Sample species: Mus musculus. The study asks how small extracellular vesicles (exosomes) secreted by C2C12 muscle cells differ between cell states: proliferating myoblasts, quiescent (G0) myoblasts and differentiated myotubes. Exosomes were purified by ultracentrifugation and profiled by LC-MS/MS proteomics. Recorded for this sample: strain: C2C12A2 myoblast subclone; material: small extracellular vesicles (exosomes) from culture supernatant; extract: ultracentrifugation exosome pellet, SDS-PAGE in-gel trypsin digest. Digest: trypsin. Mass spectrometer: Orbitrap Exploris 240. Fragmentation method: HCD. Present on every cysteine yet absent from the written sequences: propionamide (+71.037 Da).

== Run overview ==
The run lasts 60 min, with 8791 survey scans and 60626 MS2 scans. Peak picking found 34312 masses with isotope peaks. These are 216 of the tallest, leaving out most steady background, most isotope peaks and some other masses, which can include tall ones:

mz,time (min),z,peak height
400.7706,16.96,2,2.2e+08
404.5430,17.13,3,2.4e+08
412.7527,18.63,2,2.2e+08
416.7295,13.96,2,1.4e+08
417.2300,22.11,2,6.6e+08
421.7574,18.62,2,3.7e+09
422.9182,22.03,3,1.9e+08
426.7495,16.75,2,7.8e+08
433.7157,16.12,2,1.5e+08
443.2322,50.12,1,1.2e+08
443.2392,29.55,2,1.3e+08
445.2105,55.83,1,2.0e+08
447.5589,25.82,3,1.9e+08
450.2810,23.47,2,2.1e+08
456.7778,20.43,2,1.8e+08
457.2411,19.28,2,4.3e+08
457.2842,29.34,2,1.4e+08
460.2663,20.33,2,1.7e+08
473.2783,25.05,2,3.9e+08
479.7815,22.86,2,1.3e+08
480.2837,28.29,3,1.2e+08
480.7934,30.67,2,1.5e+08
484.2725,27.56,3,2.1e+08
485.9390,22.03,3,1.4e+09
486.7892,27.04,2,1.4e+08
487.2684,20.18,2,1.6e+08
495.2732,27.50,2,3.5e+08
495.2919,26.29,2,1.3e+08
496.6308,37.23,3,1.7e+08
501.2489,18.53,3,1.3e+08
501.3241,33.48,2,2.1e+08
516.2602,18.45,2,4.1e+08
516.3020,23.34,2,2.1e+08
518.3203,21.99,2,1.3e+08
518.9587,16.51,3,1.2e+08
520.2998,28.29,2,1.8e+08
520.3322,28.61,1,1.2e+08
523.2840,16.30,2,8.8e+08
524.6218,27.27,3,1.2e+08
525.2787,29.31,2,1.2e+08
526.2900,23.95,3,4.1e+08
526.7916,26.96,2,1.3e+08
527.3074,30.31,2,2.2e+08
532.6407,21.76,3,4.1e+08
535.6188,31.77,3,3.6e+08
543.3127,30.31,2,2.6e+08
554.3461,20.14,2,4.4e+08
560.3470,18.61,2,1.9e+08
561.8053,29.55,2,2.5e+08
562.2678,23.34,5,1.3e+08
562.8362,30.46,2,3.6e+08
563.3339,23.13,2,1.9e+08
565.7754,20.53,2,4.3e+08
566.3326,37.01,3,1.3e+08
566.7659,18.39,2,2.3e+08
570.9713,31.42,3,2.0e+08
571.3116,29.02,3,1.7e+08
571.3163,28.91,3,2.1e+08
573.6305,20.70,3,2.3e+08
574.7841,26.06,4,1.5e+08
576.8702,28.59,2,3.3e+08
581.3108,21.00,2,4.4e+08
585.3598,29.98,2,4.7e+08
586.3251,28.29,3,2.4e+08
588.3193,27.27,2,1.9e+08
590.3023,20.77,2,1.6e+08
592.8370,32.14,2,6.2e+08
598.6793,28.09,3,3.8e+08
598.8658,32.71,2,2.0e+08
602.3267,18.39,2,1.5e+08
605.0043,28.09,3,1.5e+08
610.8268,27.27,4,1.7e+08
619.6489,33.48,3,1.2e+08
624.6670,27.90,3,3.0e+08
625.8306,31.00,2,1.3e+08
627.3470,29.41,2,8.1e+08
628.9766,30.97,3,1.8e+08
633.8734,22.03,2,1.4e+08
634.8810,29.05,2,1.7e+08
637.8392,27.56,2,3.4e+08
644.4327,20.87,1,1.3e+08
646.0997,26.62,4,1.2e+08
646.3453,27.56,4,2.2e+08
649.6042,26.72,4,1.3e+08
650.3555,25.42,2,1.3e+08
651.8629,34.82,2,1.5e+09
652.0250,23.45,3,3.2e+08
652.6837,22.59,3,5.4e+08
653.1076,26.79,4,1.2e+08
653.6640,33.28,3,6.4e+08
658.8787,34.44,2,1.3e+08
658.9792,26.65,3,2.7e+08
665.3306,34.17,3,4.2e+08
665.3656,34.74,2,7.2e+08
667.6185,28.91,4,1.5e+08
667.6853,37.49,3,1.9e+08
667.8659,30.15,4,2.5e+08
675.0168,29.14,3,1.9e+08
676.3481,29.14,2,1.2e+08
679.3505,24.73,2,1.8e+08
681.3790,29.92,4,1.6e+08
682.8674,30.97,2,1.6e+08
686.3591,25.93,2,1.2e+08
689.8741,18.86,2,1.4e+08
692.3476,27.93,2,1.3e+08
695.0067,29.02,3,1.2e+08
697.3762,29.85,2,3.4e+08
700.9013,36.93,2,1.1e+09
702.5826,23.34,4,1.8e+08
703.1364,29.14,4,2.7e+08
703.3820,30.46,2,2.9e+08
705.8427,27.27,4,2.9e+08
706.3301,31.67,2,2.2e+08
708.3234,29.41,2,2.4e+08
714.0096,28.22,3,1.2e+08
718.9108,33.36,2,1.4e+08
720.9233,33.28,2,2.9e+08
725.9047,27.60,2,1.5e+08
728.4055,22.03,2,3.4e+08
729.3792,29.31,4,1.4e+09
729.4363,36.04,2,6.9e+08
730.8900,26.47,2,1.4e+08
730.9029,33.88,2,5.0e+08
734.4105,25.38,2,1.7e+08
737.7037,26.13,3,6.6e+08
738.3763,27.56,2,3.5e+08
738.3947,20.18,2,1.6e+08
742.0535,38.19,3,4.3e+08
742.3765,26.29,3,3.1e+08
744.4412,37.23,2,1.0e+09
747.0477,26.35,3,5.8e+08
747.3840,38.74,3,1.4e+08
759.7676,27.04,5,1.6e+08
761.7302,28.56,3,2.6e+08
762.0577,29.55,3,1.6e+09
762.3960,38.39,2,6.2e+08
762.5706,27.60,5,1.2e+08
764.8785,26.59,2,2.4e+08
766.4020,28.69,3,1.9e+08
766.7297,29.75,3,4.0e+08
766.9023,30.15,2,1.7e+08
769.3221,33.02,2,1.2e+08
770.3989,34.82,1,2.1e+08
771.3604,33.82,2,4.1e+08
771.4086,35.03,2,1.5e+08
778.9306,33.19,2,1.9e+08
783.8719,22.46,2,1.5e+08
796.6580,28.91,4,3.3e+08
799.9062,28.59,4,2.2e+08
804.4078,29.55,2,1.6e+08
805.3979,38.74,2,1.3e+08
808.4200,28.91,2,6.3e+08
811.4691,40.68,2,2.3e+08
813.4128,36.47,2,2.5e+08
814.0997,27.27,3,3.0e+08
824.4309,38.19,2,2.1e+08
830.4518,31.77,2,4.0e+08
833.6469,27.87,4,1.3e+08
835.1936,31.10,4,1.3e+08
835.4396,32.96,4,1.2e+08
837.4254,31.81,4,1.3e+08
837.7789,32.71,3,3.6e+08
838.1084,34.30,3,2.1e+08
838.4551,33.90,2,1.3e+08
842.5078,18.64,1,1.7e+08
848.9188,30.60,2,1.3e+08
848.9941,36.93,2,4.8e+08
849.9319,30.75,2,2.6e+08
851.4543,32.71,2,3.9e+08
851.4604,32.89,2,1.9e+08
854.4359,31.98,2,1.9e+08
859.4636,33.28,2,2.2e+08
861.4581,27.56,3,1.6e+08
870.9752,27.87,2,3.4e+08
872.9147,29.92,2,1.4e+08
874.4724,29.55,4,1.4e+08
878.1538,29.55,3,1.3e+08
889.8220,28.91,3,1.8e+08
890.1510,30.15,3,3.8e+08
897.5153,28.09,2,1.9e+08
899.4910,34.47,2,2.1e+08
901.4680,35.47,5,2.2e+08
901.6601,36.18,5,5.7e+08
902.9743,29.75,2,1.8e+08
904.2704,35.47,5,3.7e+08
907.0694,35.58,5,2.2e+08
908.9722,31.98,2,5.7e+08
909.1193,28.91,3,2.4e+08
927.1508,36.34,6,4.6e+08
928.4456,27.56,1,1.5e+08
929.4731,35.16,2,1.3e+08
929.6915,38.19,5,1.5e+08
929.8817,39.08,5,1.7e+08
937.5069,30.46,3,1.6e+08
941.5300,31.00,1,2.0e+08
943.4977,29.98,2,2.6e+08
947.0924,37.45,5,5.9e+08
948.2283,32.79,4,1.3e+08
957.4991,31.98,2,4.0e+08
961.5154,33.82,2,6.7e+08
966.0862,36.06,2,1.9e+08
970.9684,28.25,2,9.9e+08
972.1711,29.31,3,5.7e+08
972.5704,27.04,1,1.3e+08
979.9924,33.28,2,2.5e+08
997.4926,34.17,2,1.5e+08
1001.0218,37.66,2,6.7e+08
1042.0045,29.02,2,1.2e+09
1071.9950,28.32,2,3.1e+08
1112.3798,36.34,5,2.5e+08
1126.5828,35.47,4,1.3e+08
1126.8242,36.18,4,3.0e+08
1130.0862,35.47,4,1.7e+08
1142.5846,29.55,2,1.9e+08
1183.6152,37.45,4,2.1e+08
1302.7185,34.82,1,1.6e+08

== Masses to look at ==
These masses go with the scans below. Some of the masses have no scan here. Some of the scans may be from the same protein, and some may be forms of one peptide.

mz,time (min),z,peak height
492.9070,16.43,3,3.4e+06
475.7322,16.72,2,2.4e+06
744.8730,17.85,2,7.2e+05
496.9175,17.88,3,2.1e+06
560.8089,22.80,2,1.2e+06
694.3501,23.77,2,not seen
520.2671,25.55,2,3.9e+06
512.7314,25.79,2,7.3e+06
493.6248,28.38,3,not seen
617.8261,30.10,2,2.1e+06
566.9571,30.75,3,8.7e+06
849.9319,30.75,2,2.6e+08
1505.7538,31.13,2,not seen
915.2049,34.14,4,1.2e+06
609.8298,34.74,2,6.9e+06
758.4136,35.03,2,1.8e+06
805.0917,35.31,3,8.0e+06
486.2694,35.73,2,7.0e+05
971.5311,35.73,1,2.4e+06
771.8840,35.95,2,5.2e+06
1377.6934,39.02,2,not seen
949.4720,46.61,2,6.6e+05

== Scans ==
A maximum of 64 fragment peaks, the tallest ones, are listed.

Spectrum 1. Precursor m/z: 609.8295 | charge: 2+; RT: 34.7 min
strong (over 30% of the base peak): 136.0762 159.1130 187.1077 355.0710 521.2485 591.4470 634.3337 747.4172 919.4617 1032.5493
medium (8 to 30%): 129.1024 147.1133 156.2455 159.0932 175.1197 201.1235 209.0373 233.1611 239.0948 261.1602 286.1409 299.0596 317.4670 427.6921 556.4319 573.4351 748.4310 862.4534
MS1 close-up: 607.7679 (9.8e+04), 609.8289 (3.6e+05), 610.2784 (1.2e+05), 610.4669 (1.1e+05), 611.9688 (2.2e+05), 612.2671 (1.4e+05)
Matched peaks: 159.11 (a2), 175.12 (y1), 187.11 (b2), 286.14 (internal LGD), 521.25 (y5), 634.33 (y6), 747.42 (y7), 919.46 (y9), 1032.55 (y10)
Best candidate: SVLGDILGSAMR
Confidence in the match: 99%

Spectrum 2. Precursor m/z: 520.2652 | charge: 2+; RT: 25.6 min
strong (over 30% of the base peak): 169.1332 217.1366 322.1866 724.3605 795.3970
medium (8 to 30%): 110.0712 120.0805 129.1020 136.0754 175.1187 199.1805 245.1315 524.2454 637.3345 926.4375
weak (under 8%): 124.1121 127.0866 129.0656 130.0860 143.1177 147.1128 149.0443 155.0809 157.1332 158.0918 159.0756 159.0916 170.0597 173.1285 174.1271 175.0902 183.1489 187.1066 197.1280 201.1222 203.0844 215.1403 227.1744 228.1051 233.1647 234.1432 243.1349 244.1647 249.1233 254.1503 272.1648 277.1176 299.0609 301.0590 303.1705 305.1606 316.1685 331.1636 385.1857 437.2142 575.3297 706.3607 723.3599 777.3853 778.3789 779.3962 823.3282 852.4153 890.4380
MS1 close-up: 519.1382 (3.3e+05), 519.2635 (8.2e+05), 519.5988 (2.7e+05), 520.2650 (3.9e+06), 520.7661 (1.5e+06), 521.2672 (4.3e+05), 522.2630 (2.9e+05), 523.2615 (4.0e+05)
Matched peaks: 120.08 (imm F), 158.09 (y1-NH3), 159.08 (internal AS), 173.13 (internal SL-CO), 175.09 (internal MA-CO), 175.12 (y1), 201.12 (internal SL), 203.08 (internal MA), 217.14 (a2), 245.13 (b2), 305.16 (y2-NH3), 316.17 (b3), 322.19 (y2), 385.19 (b4-H2O), 437.21 (y3), 524.25 (y4), 637.33 (y5), 724.36 (y6), 777.39 (y7-H2O), 778.38 (y7-NH3), 795.40 (y7), 926.44 (y8)
Best candidate: LMASLSDFR
Confidence in the match: 99%
Source protein: Transforming growth factor beta-1-induced transcript 1 protein (Tgfb1i1, Q62219)

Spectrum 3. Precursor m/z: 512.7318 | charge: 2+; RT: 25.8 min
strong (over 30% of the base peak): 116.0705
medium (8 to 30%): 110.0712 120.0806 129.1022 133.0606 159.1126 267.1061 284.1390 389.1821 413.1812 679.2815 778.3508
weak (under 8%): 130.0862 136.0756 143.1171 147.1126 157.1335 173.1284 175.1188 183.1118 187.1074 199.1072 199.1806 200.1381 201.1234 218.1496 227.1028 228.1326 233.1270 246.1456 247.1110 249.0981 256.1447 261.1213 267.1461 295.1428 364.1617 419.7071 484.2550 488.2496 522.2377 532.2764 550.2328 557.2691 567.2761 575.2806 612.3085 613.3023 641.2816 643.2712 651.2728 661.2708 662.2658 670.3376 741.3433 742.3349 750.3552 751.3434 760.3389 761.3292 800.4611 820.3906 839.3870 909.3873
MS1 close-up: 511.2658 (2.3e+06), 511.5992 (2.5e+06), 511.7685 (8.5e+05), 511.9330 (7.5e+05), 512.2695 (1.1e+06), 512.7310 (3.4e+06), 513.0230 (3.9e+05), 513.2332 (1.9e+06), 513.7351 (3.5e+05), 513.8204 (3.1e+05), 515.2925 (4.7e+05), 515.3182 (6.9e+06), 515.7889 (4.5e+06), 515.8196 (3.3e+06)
Matched peaks: 110.07 (imm H), 116.07 (y1), 247.11 (y2), 249.10 (b2-H2O), 256.14 (internal PW-CO), 267.11 (b2), 284.14 (internal PW), 364.16 (b3), 413.18 (internal PWE), 550.23 (b4), 661.27 (b5-H2O), 679.28 (b5), 750.36 (a6), 760.34 (b6-H2O), 778.35 (b6), 909.39 (b7)
Best candidate: EHPWEVMP
Confidence in the match: 99%
Source protein: Small ribosomal subunit protein uS2 (Rpsa, P14206)

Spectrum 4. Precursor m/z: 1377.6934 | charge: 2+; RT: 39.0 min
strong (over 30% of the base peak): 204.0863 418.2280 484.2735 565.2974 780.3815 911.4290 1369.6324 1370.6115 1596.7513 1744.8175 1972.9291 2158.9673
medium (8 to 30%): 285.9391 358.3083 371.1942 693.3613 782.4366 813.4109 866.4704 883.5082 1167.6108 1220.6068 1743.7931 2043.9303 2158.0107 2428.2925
Matched peaks: 371.19 (internal LQE), 418.23 (y4), 484.27 (b4), 565.30 (y5), 693.36 (y6), 780.38 (y7), 782.44 (b7), 866.47 (b8-NH3), 911.43 (y8), 1369.63 (y12), 1596.75 (y14), 1743.79 (y15), 1972.93 (y17), 2043.93 (y18), 2158.01 (y19)
Best candidate: LLQELNATQFNITDEIMSQFPSSK
Confidence in the match: 90%
Source protein: Transforming growth factor beta-1-induced transcript 1 protein (Tgfb1i1, Q62219)

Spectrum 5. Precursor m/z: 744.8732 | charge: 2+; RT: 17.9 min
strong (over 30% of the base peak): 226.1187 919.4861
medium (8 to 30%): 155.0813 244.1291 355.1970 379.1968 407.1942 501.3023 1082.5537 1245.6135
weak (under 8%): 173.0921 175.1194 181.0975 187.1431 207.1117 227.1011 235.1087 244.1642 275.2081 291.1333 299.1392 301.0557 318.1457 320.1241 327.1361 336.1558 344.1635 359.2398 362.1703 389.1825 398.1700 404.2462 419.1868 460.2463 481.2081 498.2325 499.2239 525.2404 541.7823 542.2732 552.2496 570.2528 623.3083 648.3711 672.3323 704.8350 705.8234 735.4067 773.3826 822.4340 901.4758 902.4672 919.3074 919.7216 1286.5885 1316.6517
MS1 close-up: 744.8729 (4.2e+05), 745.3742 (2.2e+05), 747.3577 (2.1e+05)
Matched peaks: 155.08 (b2-H2O), 173.09 (b2), 207.11 (internal AY-CO), 226.12 (b3-H2O), 227.10 (internal PE), 235.11 (internal AY), 244.13 (b3), 275.21 (y2), 299.14 (internal YY-CO), 318.15 (internal TAY-H2O), 327.14 (internal YY), 336.16 (internal TAY), 355.20 (internal PEK), 379.20 (a4), 389.18 (b4-H2O), 398.17 (internal AYY), 404.25 (y3), 407.19 (b4), 460.25 (y8^2), 501.30 (y4), 541.78 (y9^2), 552.25 (b5-H2O), 570.25 (b5), 623.31 (y10^2), 648.37 (y5), 735.41 (y6), 822.43 (y7), 901.48 (y8-H2O), 902.47 (y8-NH3), 919.49 (y8), 1082.55 (y9), 1245.61 (y10), 1316.65 (y11)
Best candidate: ATAYYPSSFPEKK
Confidence in the match: 99%
Source protein: Transmembrane protein 119 (Tmem119, Q8R138)

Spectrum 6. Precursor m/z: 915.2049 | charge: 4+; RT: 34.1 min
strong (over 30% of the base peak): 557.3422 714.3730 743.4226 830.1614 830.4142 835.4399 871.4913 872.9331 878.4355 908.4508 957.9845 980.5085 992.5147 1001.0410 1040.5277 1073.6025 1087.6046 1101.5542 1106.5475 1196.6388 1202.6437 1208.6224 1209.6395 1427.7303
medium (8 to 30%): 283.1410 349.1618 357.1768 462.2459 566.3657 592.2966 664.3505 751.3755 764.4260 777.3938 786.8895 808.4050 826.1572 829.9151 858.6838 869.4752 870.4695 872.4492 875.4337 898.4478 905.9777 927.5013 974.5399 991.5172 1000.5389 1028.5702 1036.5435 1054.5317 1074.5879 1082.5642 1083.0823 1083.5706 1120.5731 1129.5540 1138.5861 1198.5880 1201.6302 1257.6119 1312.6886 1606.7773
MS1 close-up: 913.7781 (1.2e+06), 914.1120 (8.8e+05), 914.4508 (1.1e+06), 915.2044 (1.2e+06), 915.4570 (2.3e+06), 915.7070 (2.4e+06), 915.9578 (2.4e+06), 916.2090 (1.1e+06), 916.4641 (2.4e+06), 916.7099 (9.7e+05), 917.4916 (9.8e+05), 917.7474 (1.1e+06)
Matched peaks: 349.16 (internal PNH), 462.25 (internal IPNH), 557.34 (y5), 714.37 (y12^2), 743.42 (y6), 872.93 (y14^2), 908.45 (y15^2), 957.98 (y16^2), 1198.59 (b10-H2O), 1201.63 (y10), 1427.73 (y12), 1606.78 (b13)
Best candidate: DLIPNHLSYYIYNHVAMWPEQSDKWPVSVR
Confidence in the match: 90%
Source protein: Leucine--tRNA ligase, cytoplasmic (Lars1, Q8BMJ2)

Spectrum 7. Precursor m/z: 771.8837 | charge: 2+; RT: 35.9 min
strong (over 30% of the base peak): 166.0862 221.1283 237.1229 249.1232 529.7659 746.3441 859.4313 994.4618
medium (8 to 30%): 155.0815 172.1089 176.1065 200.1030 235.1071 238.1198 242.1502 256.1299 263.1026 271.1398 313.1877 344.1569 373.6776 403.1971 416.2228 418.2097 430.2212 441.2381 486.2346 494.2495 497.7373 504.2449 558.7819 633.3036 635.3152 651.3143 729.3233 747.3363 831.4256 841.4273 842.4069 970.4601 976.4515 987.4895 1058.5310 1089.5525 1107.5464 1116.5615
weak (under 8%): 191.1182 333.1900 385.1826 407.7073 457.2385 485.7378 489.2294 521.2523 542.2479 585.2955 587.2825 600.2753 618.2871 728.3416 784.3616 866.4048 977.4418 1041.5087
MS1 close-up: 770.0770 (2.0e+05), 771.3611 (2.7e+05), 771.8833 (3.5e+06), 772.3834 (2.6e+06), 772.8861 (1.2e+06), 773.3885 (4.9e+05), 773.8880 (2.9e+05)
Matched peaks: 166.09 (y1), 221.13 (a2), 237.12 (y2), 238.12 (internal TPG-H2O), 249.12 (b2), 256.13 (internal TPG), 271.14 (internal QAA), 313.19 (internal IQA), 344.16 (internal TNQ), 385.18 (b4-H2O), 403.20 (b4), 418.21 (y4-H2O), 457.24 (internal TNQI), 486.23 (b5-H2O), 504.24 (b5), 618.29 (internal PGTFTN), 633.30 (b6-H2O), 651.31 (b6), 866.40 (b8), 976.45 (b9-H2O), 977.44 (b9-NH3), 994.46 (b9), 1107.55 (b10)
Best candidate: FTPGTFTNQIQAAF
Confidence in the match: 99%
Source protein: Small ribosomal subunit protein uS2 (Rpsa, P14206)

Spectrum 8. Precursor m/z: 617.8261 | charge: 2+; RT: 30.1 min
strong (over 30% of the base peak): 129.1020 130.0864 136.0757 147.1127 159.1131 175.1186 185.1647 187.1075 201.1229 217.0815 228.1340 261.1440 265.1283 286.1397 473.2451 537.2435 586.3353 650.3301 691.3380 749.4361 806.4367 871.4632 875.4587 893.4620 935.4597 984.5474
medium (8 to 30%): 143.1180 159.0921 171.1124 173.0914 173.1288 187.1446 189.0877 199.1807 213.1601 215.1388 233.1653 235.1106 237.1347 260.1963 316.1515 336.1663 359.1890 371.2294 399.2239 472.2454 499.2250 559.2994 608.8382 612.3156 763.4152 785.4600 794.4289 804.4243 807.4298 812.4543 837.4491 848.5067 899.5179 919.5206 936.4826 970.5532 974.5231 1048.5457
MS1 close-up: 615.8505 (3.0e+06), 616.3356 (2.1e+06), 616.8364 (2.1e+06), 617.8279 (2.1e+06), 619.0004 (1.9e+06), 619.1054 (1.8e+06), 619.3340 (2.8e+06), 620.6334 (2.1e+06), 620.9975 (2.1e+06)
Relative to scan 1, the neutral mass is about 15.99 Da heavier. Recurring here: that scan's b2 and y1. Moved by the same mass: scan 1's y5 to 537.24, y6 to 650.33, y7 to 763.42, y9 to 935.46, y10 to 1048.55.
Matched peaks: 159.11 (a2), 175.12 (y1), 187.11 (b2), 286.14 (internal LGD), 371.23 (internal ILGS), 399.22 (internal LGDI), 472.25 (b5), 473.25 (y5-CH4SO), 537.24 (y5), 650.33 (y6), 763.42 (y7), 871.46 (y9-CH4SO), 935.46 (y9), 984.55 (y10-CH4SO), 1048.55 (y10)
Best candidate: SVLGDILGSAM[+15.9949]R
Confidence in the match: 99%

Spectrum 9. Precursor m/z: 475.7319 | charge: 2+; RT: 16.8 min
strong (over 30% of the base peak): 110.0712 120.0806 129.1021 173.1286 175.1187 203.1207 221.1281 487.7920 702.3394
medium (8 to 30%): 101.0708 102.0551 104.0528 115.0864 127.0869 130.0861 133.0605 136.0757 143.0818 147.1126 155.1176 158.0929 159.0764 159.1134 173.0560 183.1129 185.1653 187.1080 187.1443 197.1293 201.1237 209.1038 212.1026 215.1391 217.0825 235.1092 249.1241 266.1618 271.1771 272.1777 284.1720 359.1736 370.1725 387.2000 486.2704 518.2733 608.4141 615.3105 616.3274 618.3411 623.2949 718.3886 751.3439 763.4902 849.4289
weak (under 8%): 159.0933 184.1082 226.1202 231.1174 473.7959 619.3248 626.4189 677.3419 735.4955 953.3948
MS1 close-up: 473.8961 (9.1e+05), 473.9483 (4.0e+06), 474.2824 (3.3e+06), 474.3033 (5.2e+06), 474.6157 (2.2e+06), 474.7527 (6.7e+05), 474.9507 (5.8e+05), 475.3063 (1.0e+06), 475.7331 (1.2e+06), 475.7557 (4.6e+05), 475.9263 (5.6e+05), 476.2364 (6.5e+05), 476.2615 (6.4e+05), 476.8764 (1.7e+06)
Matched peaks: 102.06 (imm E), 120.08 (imm F), 158.09 (y1-NH3), 175.12 (y1), 221.13 (a2), 249.12 (b2), 370.17 (y3-NH3), 387.20 (y3), 486.27 (y4), 615.31 (y5), 702.34 (y6)
Best candidate: TFSEVPDR
Confidence in the match: 99%
Source protein: Transmembrane protein 119 (Tmem119, Q8R138)

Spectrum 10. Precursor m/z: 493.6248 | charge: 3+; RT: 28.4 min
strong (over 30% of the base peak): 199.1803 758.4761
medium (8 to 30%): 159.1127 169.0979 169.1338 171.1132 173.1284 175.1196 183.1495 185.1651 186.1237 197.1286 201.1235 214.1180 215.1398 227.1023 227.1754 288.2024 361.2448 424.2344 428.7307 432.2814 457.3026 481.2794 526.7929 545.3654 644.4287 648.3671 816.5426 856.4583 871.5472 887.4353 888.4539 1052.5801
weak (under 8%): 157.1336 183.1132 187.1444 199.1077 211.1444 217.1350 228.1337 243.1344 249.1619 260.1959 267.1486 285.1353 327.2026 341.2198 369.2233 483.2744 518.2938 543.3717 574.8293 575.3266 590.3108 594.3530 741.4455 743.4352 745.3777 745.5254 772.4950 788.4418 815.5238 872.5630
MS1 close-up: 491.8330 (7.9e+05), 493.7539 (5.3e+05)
Matched peaks: 175.12 (y1), 199.18 (a2), 227.18 (b2), 428.73 (y6^2), 526.79 (y8^2), 856.46 (y6), 1052.58 (y8)
Best candidate: IITVPVFHLFHR
Confidence in the match: 90%
Source protein: Dual E2 ubiquitin-conjugating enzyme/E3 ubiquitin-protein ligase BIRC6 (Birc6, O88738)

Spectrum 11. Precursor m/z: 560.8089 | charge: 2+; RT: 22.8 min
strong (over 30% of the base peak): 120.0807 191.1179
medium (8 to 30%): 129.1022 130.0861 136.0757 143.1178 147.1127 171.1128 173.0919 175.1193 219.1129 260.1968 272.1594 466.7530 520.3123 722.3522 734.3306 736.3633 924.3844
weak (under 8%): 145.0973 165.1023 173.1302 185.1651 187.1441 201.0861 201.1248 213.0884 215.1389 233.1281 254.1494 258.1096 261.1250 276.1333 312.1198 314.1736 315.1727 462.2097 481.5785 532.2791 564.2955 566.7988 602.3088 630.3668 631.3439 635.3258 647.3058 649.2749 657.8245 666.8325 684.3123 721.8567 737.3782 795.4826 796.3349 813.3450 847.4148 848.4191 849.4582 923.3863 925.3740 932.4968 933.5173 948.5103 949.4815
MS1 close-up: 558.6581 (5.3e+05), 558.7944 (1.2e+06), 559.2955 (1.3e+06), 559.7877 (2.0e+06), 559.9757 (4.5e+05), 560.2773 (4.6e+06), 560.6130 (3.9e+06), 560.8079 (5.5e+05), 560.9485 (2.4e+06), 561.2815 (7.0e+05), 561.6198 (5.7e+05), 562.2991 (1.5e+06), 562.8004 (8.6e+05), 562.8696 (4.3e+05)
Matched peaks: 120.08 (imm F), 145.10 (a2), 173.09 (b2), 175.12 (y1), 254.15 (b3-H2O), 272.16 (b3), 564.30 (y5), 635.33 (y6), 736.36 (y7), 849.46 (y8), 948.51 (y9)
Best candidate: TAVLTAFANGR
Confidence in the match: 99%
Source protein: Actin-like protein 6A (Actl6a, Q9Z2N8) (or a close relative)

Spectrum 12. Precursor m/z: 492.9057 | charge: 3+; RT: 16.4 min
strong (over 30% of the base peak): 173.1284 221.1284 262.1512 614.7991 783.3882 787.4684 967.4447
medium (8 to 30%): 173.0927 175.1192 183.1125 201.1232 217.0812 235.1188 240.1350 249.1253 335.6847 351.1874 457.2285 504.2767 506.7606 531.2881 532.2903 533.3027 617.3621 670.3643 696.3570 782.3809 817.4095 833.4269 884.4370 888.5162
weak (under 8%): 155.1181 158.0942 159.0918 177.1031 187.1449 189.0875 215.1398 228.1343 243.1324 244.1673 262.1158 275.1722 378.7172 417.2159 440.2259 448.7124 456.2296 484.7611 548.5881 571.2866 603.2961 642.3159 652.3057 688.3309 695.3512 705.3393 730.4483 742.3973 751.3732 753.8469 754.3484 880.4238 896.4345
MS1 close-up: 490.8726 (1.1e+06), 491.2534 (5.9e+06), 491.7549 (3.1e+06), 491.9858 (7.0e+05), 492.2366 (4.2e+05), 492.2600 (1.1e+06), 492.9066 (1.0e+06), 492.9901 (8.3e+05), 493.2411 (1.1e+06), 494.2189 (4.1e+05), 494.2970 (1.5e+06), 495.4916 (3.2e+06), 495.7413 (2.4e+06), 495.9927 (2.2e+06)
Matched peaks: 158.09 (y1-NH3), 175.12 (y1), 221.13 (a2), 249.13 (b2), 262.15 (y2), 351.19 (y6^2), 440.23 (internal PDRA), 448.71 (y8-NH3^2), 457.23 (y8^2), 506.76 (y9^2), 571.29 (y10^2), 614.80 (y11^2), 652.31 (internal PDRAPD), 688.33 (y12^2), 896.43 (y8-NH3)
Best candidate: TFSEVPDRAPDSR
Confidence in the match: 99%
Source protein: Transmembrane protein 119 (Tmem119, Q8R138)

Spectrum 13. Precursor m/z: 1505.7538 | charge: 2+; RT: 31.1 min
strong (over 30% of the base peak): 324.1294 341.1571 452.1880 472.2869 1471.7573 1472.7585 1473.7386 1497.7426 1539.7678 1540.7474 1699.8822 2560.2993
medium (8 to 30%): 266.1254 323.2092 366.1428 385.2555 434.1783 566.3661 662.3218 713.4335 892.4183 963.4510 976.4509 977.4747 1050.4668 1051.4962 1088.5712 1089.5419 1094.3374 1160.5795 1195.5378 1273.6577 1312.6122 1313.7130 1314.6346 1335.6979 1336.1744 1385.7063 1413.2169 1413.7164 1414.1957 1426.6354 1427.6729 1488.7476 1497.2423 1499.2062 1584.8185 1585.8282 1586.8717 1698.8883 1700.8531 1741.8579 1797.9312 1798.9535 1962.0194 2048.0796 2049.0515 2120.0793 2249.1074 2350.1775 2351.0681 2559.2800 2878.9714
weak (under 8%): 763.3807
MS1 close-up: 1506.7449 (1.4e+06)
Matched peaks: 266.13 (internal HQ), 324.13 (b3), 385.26 (y3), 434.18 (b4-H2O), 452.19 (b4), 472.29 (y4), 662.32 (b6), 763.38 (b7), 892.42 (b8), 963.45 (b9), 976.45 (y8), 1050.47 (b10), 1089.54 (y9), 1160.58 (y10), 1195.54 (b11-H2O), 1273.66 (y11), 1312.61 (b12), 1335.70 (y24-NH3^2), 1426.64 (b13), 1471.76 (y13), 1472.76 (y13 13C), 1497.24 (prec-NH3^2), 1497.74 (prec-NH3^2 13C), 1539.77 (b14), 1584.82 (y14), 1698.89 (y15), 1797.93 (y16), 2048.08 (y18), 2559.28 (y23)
Best candidate: ADHQPLTEASYVNLPTIALCNTDSPLR
Confidence in the match: 99%
Source protein: Small ribosomal subunit protein uS2 (Rpsa, P14206)

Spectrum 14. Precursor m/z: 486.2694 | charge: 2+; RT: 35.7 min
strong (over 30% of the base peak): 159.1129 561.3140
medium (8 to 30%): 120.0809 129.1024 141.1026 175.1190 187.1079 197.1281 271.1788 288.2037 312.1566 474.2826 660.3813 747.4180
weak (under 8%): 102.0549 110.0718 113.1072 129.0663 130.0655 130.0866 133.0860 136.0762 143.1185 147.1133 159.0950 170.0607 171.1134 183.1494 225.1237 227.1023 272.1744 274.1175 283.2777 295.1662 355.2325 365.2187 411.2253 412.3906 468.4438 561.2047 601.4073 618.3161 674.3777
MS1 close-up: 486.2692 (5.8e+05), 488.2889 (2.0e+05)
Matched peaks: 159.11 (internal SV-CO), 175.12 (y1), 187.11 (internal SV), 197.13 (a2), 225.12 (b2), 271.18 (y2-NH3), 274.12 (internal SW), 288.20 (y2), 312.16 (b3), 411.23 (b4), 474.28 (y3), 561.31 (y4), 660.38 (y5), 747.42 (y6)
Best candidate: [-17.0265]-QISVSWLR
Confidence in the match: 99%

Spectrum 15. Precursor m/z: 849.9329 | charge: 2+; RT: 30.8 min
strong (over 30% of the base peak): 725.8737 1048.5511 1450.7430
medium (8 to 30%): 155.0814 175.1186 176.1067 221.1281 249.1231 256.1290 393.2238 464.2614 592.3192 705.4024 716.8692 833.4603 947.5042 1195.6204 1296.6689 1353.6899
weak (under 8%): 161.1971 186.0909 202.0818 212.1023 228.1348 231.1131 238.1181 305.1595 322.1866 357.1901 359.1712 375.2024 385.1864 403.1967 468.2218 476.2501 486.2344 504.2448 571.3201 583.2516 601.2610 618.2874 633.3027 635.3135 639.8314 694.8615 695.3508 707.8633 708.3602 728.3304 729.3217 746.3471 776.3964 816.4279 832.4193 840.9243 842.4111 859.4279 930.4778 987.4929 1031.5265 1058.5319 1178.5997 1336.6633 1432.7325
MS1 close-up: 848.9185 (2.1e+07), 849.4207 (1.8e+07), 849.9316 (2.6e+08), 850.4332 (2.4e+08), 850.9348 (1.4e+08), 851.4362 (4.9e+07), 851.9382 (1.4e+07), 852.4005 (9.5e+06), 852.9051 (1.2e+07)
Against scan 7, the neutral mass is about 156.10 Da heavier. The peaks in common include scan 7's b2, b4 and b5. Moved by the same mass: scan 7's y1 to 322.19 (y2 here), y2 to 393.22 (y3 here).
Matched peaks: 155.08 (internal PG), 175.12 (y1), 221.13 (a2), 231.11 (b2-H2O), 238.12 (internal TPG-H2O), 249.12 (b2), 256.13 (internal TPG), 305.16 (y2-NH3), 322.19 (y2), 375.20 (a4), 385.19 (b4-H2O), 393.22 (y3), 403.20 (b4), 464.26 (y4), 476.25 (a5), 486.23 (b5-H2O), 504.24 (b5), 592.32 (y5), 618.29 (internal PGTFTN), 633.30 (b6-H2O), 639.83 (y11-H2O^2), 705.40 (y6), 716.87 (y13-H2O^2), 725.87 (y13^2), 776.40 (y14^2), 816.43 (y7-NH3), 833.46 (y7), 840.92 (prec-H2O^2), 930.48 (y8-NH3), 947.50 (y8), 1031.53 (y9-NH3), 1048.55 (y9), 1178.60 (y10-NH3), 1195.62 (y10), 1296.67 (y11), 1336.66 (y12-NH3), 1353.69 (y12), 1432.73 (y13-H2O), 1450.74 (y13)
Best candidate: FTPGTFTNQIQAAFR
Confidence in the match: 99%
Source protein: Small ribosomal subunit protein uS2 (Rpsa, P14206)

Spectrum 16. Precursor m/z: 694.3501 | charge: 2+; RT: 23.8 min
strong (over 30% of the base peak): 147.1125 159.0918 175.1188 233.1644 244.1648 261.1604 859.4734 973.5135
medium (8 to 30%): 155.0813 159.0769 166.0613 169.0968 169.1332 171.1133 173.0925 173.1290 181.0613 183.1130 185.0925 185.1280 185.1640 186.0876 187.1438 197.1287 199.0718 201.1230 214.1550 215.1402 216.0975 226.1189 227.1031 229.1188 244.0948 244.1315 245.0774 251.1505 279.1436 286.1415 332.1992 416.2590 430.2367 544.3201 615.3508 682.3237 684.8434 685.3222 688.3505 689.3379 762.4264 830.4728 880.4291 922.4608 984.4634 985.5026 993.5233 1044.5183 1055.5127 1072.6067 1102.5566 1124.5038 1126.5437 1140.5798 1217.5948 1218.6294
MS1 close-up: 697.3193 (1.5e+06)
Matched peaks: 171.11 (b2), 175.12 (y1), 286.14 (b3), 416.26 (y4), 430.24 (y8^2), 544.32 (y5), 615.35 (y6), 762.43 (y7), 859.47 (y8), 973.51 (y9), 1102.56 (y10), 1217.59 (y11)
Best candidate: VADENPFAQGALR
Confidence in the match: 99%
Source protein: Gelsolin (Gsn, P13020)

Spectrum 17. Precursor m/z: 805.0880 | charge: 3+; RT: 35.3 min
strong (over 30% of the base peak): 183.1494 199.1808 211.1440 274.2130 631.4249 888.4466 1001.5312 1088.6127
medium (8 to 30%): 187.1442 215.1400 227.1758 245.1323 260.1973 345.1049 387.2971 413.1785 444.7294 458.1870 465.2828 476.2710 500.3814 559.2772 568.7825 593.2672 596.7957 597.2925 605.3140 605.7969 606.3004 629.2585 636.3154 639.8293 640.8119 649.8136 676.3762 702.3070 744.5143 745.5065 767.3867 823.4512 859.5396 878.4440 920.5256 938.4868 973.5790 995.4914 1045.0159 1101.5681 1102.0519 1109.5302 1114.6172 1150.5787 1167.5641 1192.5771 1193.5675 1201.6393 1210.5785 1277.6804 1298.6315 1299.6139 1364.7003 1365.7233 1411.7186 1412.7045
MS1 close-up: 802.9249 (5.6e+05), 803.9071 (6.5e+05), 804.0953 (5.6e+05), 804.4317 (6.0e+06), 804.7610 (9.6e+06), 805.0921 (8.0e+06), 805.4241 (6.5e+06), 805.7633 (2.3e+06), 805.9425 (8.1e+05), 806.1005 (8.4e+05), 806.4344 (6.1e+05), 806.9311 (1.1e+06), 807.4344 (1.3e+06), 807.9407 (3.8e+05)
Matched peaks: 183.15 (a2), 211.14 (b2), 444.73 (y7^2), 605.31 (b5), 767.39 (y18^3), 888.45 (y7), 1001.53 (y8), 1102.05 (y17^2), 1114.62 (y9), 1150.58 (y18^2), 1299.61 (b10), 1412.70 (b11)
Best candidate: IPAHWLYCLMLLLPIESCR
Confidence in the match: 75%
Also possible: IPLGFYYGHSYILPWESELK isolated at M+1 - 5%
Source protein: Adhesion G-protein coupled receptor F2 (Adgrf2, E9Q4J9), if the peptide is right

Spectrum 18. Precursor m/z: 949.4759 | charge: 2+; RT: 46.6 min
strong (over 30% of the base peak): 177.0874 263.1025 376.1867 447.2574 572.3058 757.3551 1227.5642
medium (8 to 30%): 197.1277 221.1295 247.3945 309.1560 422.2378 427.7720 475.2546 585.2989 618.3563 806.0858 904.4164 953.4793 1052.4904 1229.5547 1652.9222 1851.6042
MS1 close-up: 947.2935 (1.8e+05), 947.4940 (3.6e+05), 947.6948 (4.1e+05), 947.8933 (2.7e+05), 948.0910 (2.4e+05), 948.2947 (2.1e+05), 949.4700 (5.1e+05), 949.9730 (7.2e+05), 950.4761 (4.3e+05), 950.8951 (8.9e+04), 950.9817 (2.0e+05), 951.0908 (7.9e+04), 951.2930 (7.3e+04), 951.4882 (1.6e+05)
Matched peaks: 177.09 (y2), 197.13 (internal VP), 263.10 (b2), 309.16 (internal PPN), 376.19 (b3), 422.24 (internal PPNL), 447.26 (a4), 475.25 (b4), 572.31 (b5), 585.30 (internal PPNLY), 618.36 (internal PVPPNL), 1227.56 (y11)
Best candidate: FDLVPVPPNLYGDFFTG
Confidence in the match: 90%
Source protein: Gelsolin (Gsn, P13020)

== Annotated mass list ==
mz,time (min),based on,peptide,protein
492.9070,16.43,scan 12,TFSEVPDRAPDSR,Tmem119
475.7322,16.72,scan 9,TFSEVPDR,Tmem119
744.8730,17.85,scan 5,ATAYYPSSFPEKK,Tmem119
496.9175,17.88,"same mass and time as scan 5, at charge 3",ATAYYPSSFPEKK,Tmem119
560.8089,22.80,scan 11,TAVLTAFANGR,Actl6a (or a close relative)
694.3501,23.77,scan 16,VADENPFAQGALR,Gsn
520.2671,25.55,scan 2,LMASLSDFR,Tgfb1i1
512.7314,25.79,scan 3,EHPWEVMP,Rpsa
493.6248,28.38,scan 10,IITVPVFHLFHR,Birc6
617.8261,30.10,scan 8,SVLGDILGSAM[+15.9949]R,-
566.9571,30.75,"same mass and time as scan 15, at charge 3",FTPGTFTNQIQAAFR,Rpsa
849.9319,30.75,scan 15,FTPGTFTNQIQAAFR,Rpsa
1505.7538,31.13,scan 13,ADHQPLTEASYVNLPTIALCNTDSPLR,Rpsa
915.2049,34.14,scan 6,DLIPNHLSYYIYNHVAMWPEQSDKWPVSVR,Lars1
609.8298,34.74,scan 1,SVLGDILGSAMR,-
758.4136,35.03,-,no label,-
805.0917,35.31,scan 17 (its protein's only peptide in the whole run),IPAHWLYCLMLLLPIESCR (uncertain),"Adgrf2, if the peptide is right (rests on one peptide)"
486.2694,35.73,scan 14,[-17.0265]-QISVSWLR,-
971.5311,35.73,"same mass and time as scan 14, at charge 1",[-17.0265]-QISVSWLR,-
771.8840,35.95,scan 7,FTPGTFTNQIQAAF,Rpsa
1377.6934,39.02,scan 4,LLQELNATQFNITDEIMSQFPSSK,Tgfb1i1
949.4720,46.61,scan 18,FDLVPVPPNLYGDFFTG,Gsn

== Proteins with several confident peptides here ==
- Scans 2 and 4: 2 peptides of Transforming growth factor beta-1-induced transcript 1 protein (Tgfb1i1, Q62219). These scans cover residues 96-119 and 161-169 of its 461 residues.
- Scans 3, 7, 13 and 15: 4 peptides of Small ribosomal subunit protein uS2 (Rpsa, P14206). These scans cover residues 103-117, 129-155 and 192-199 of its 295 residues.
- Scans 5, 9 and 12: 3 peptides of Transmembrane protein 119 (Tmem119, Q8R138). These scans cover residues 119-131 and 144-156 of its 280 residues.
- Scans 16 and 18: 2 peptides of Gelsolin (Gsn, P13020). These scans cover residues 74-90 and 313-325 of its 780 residues.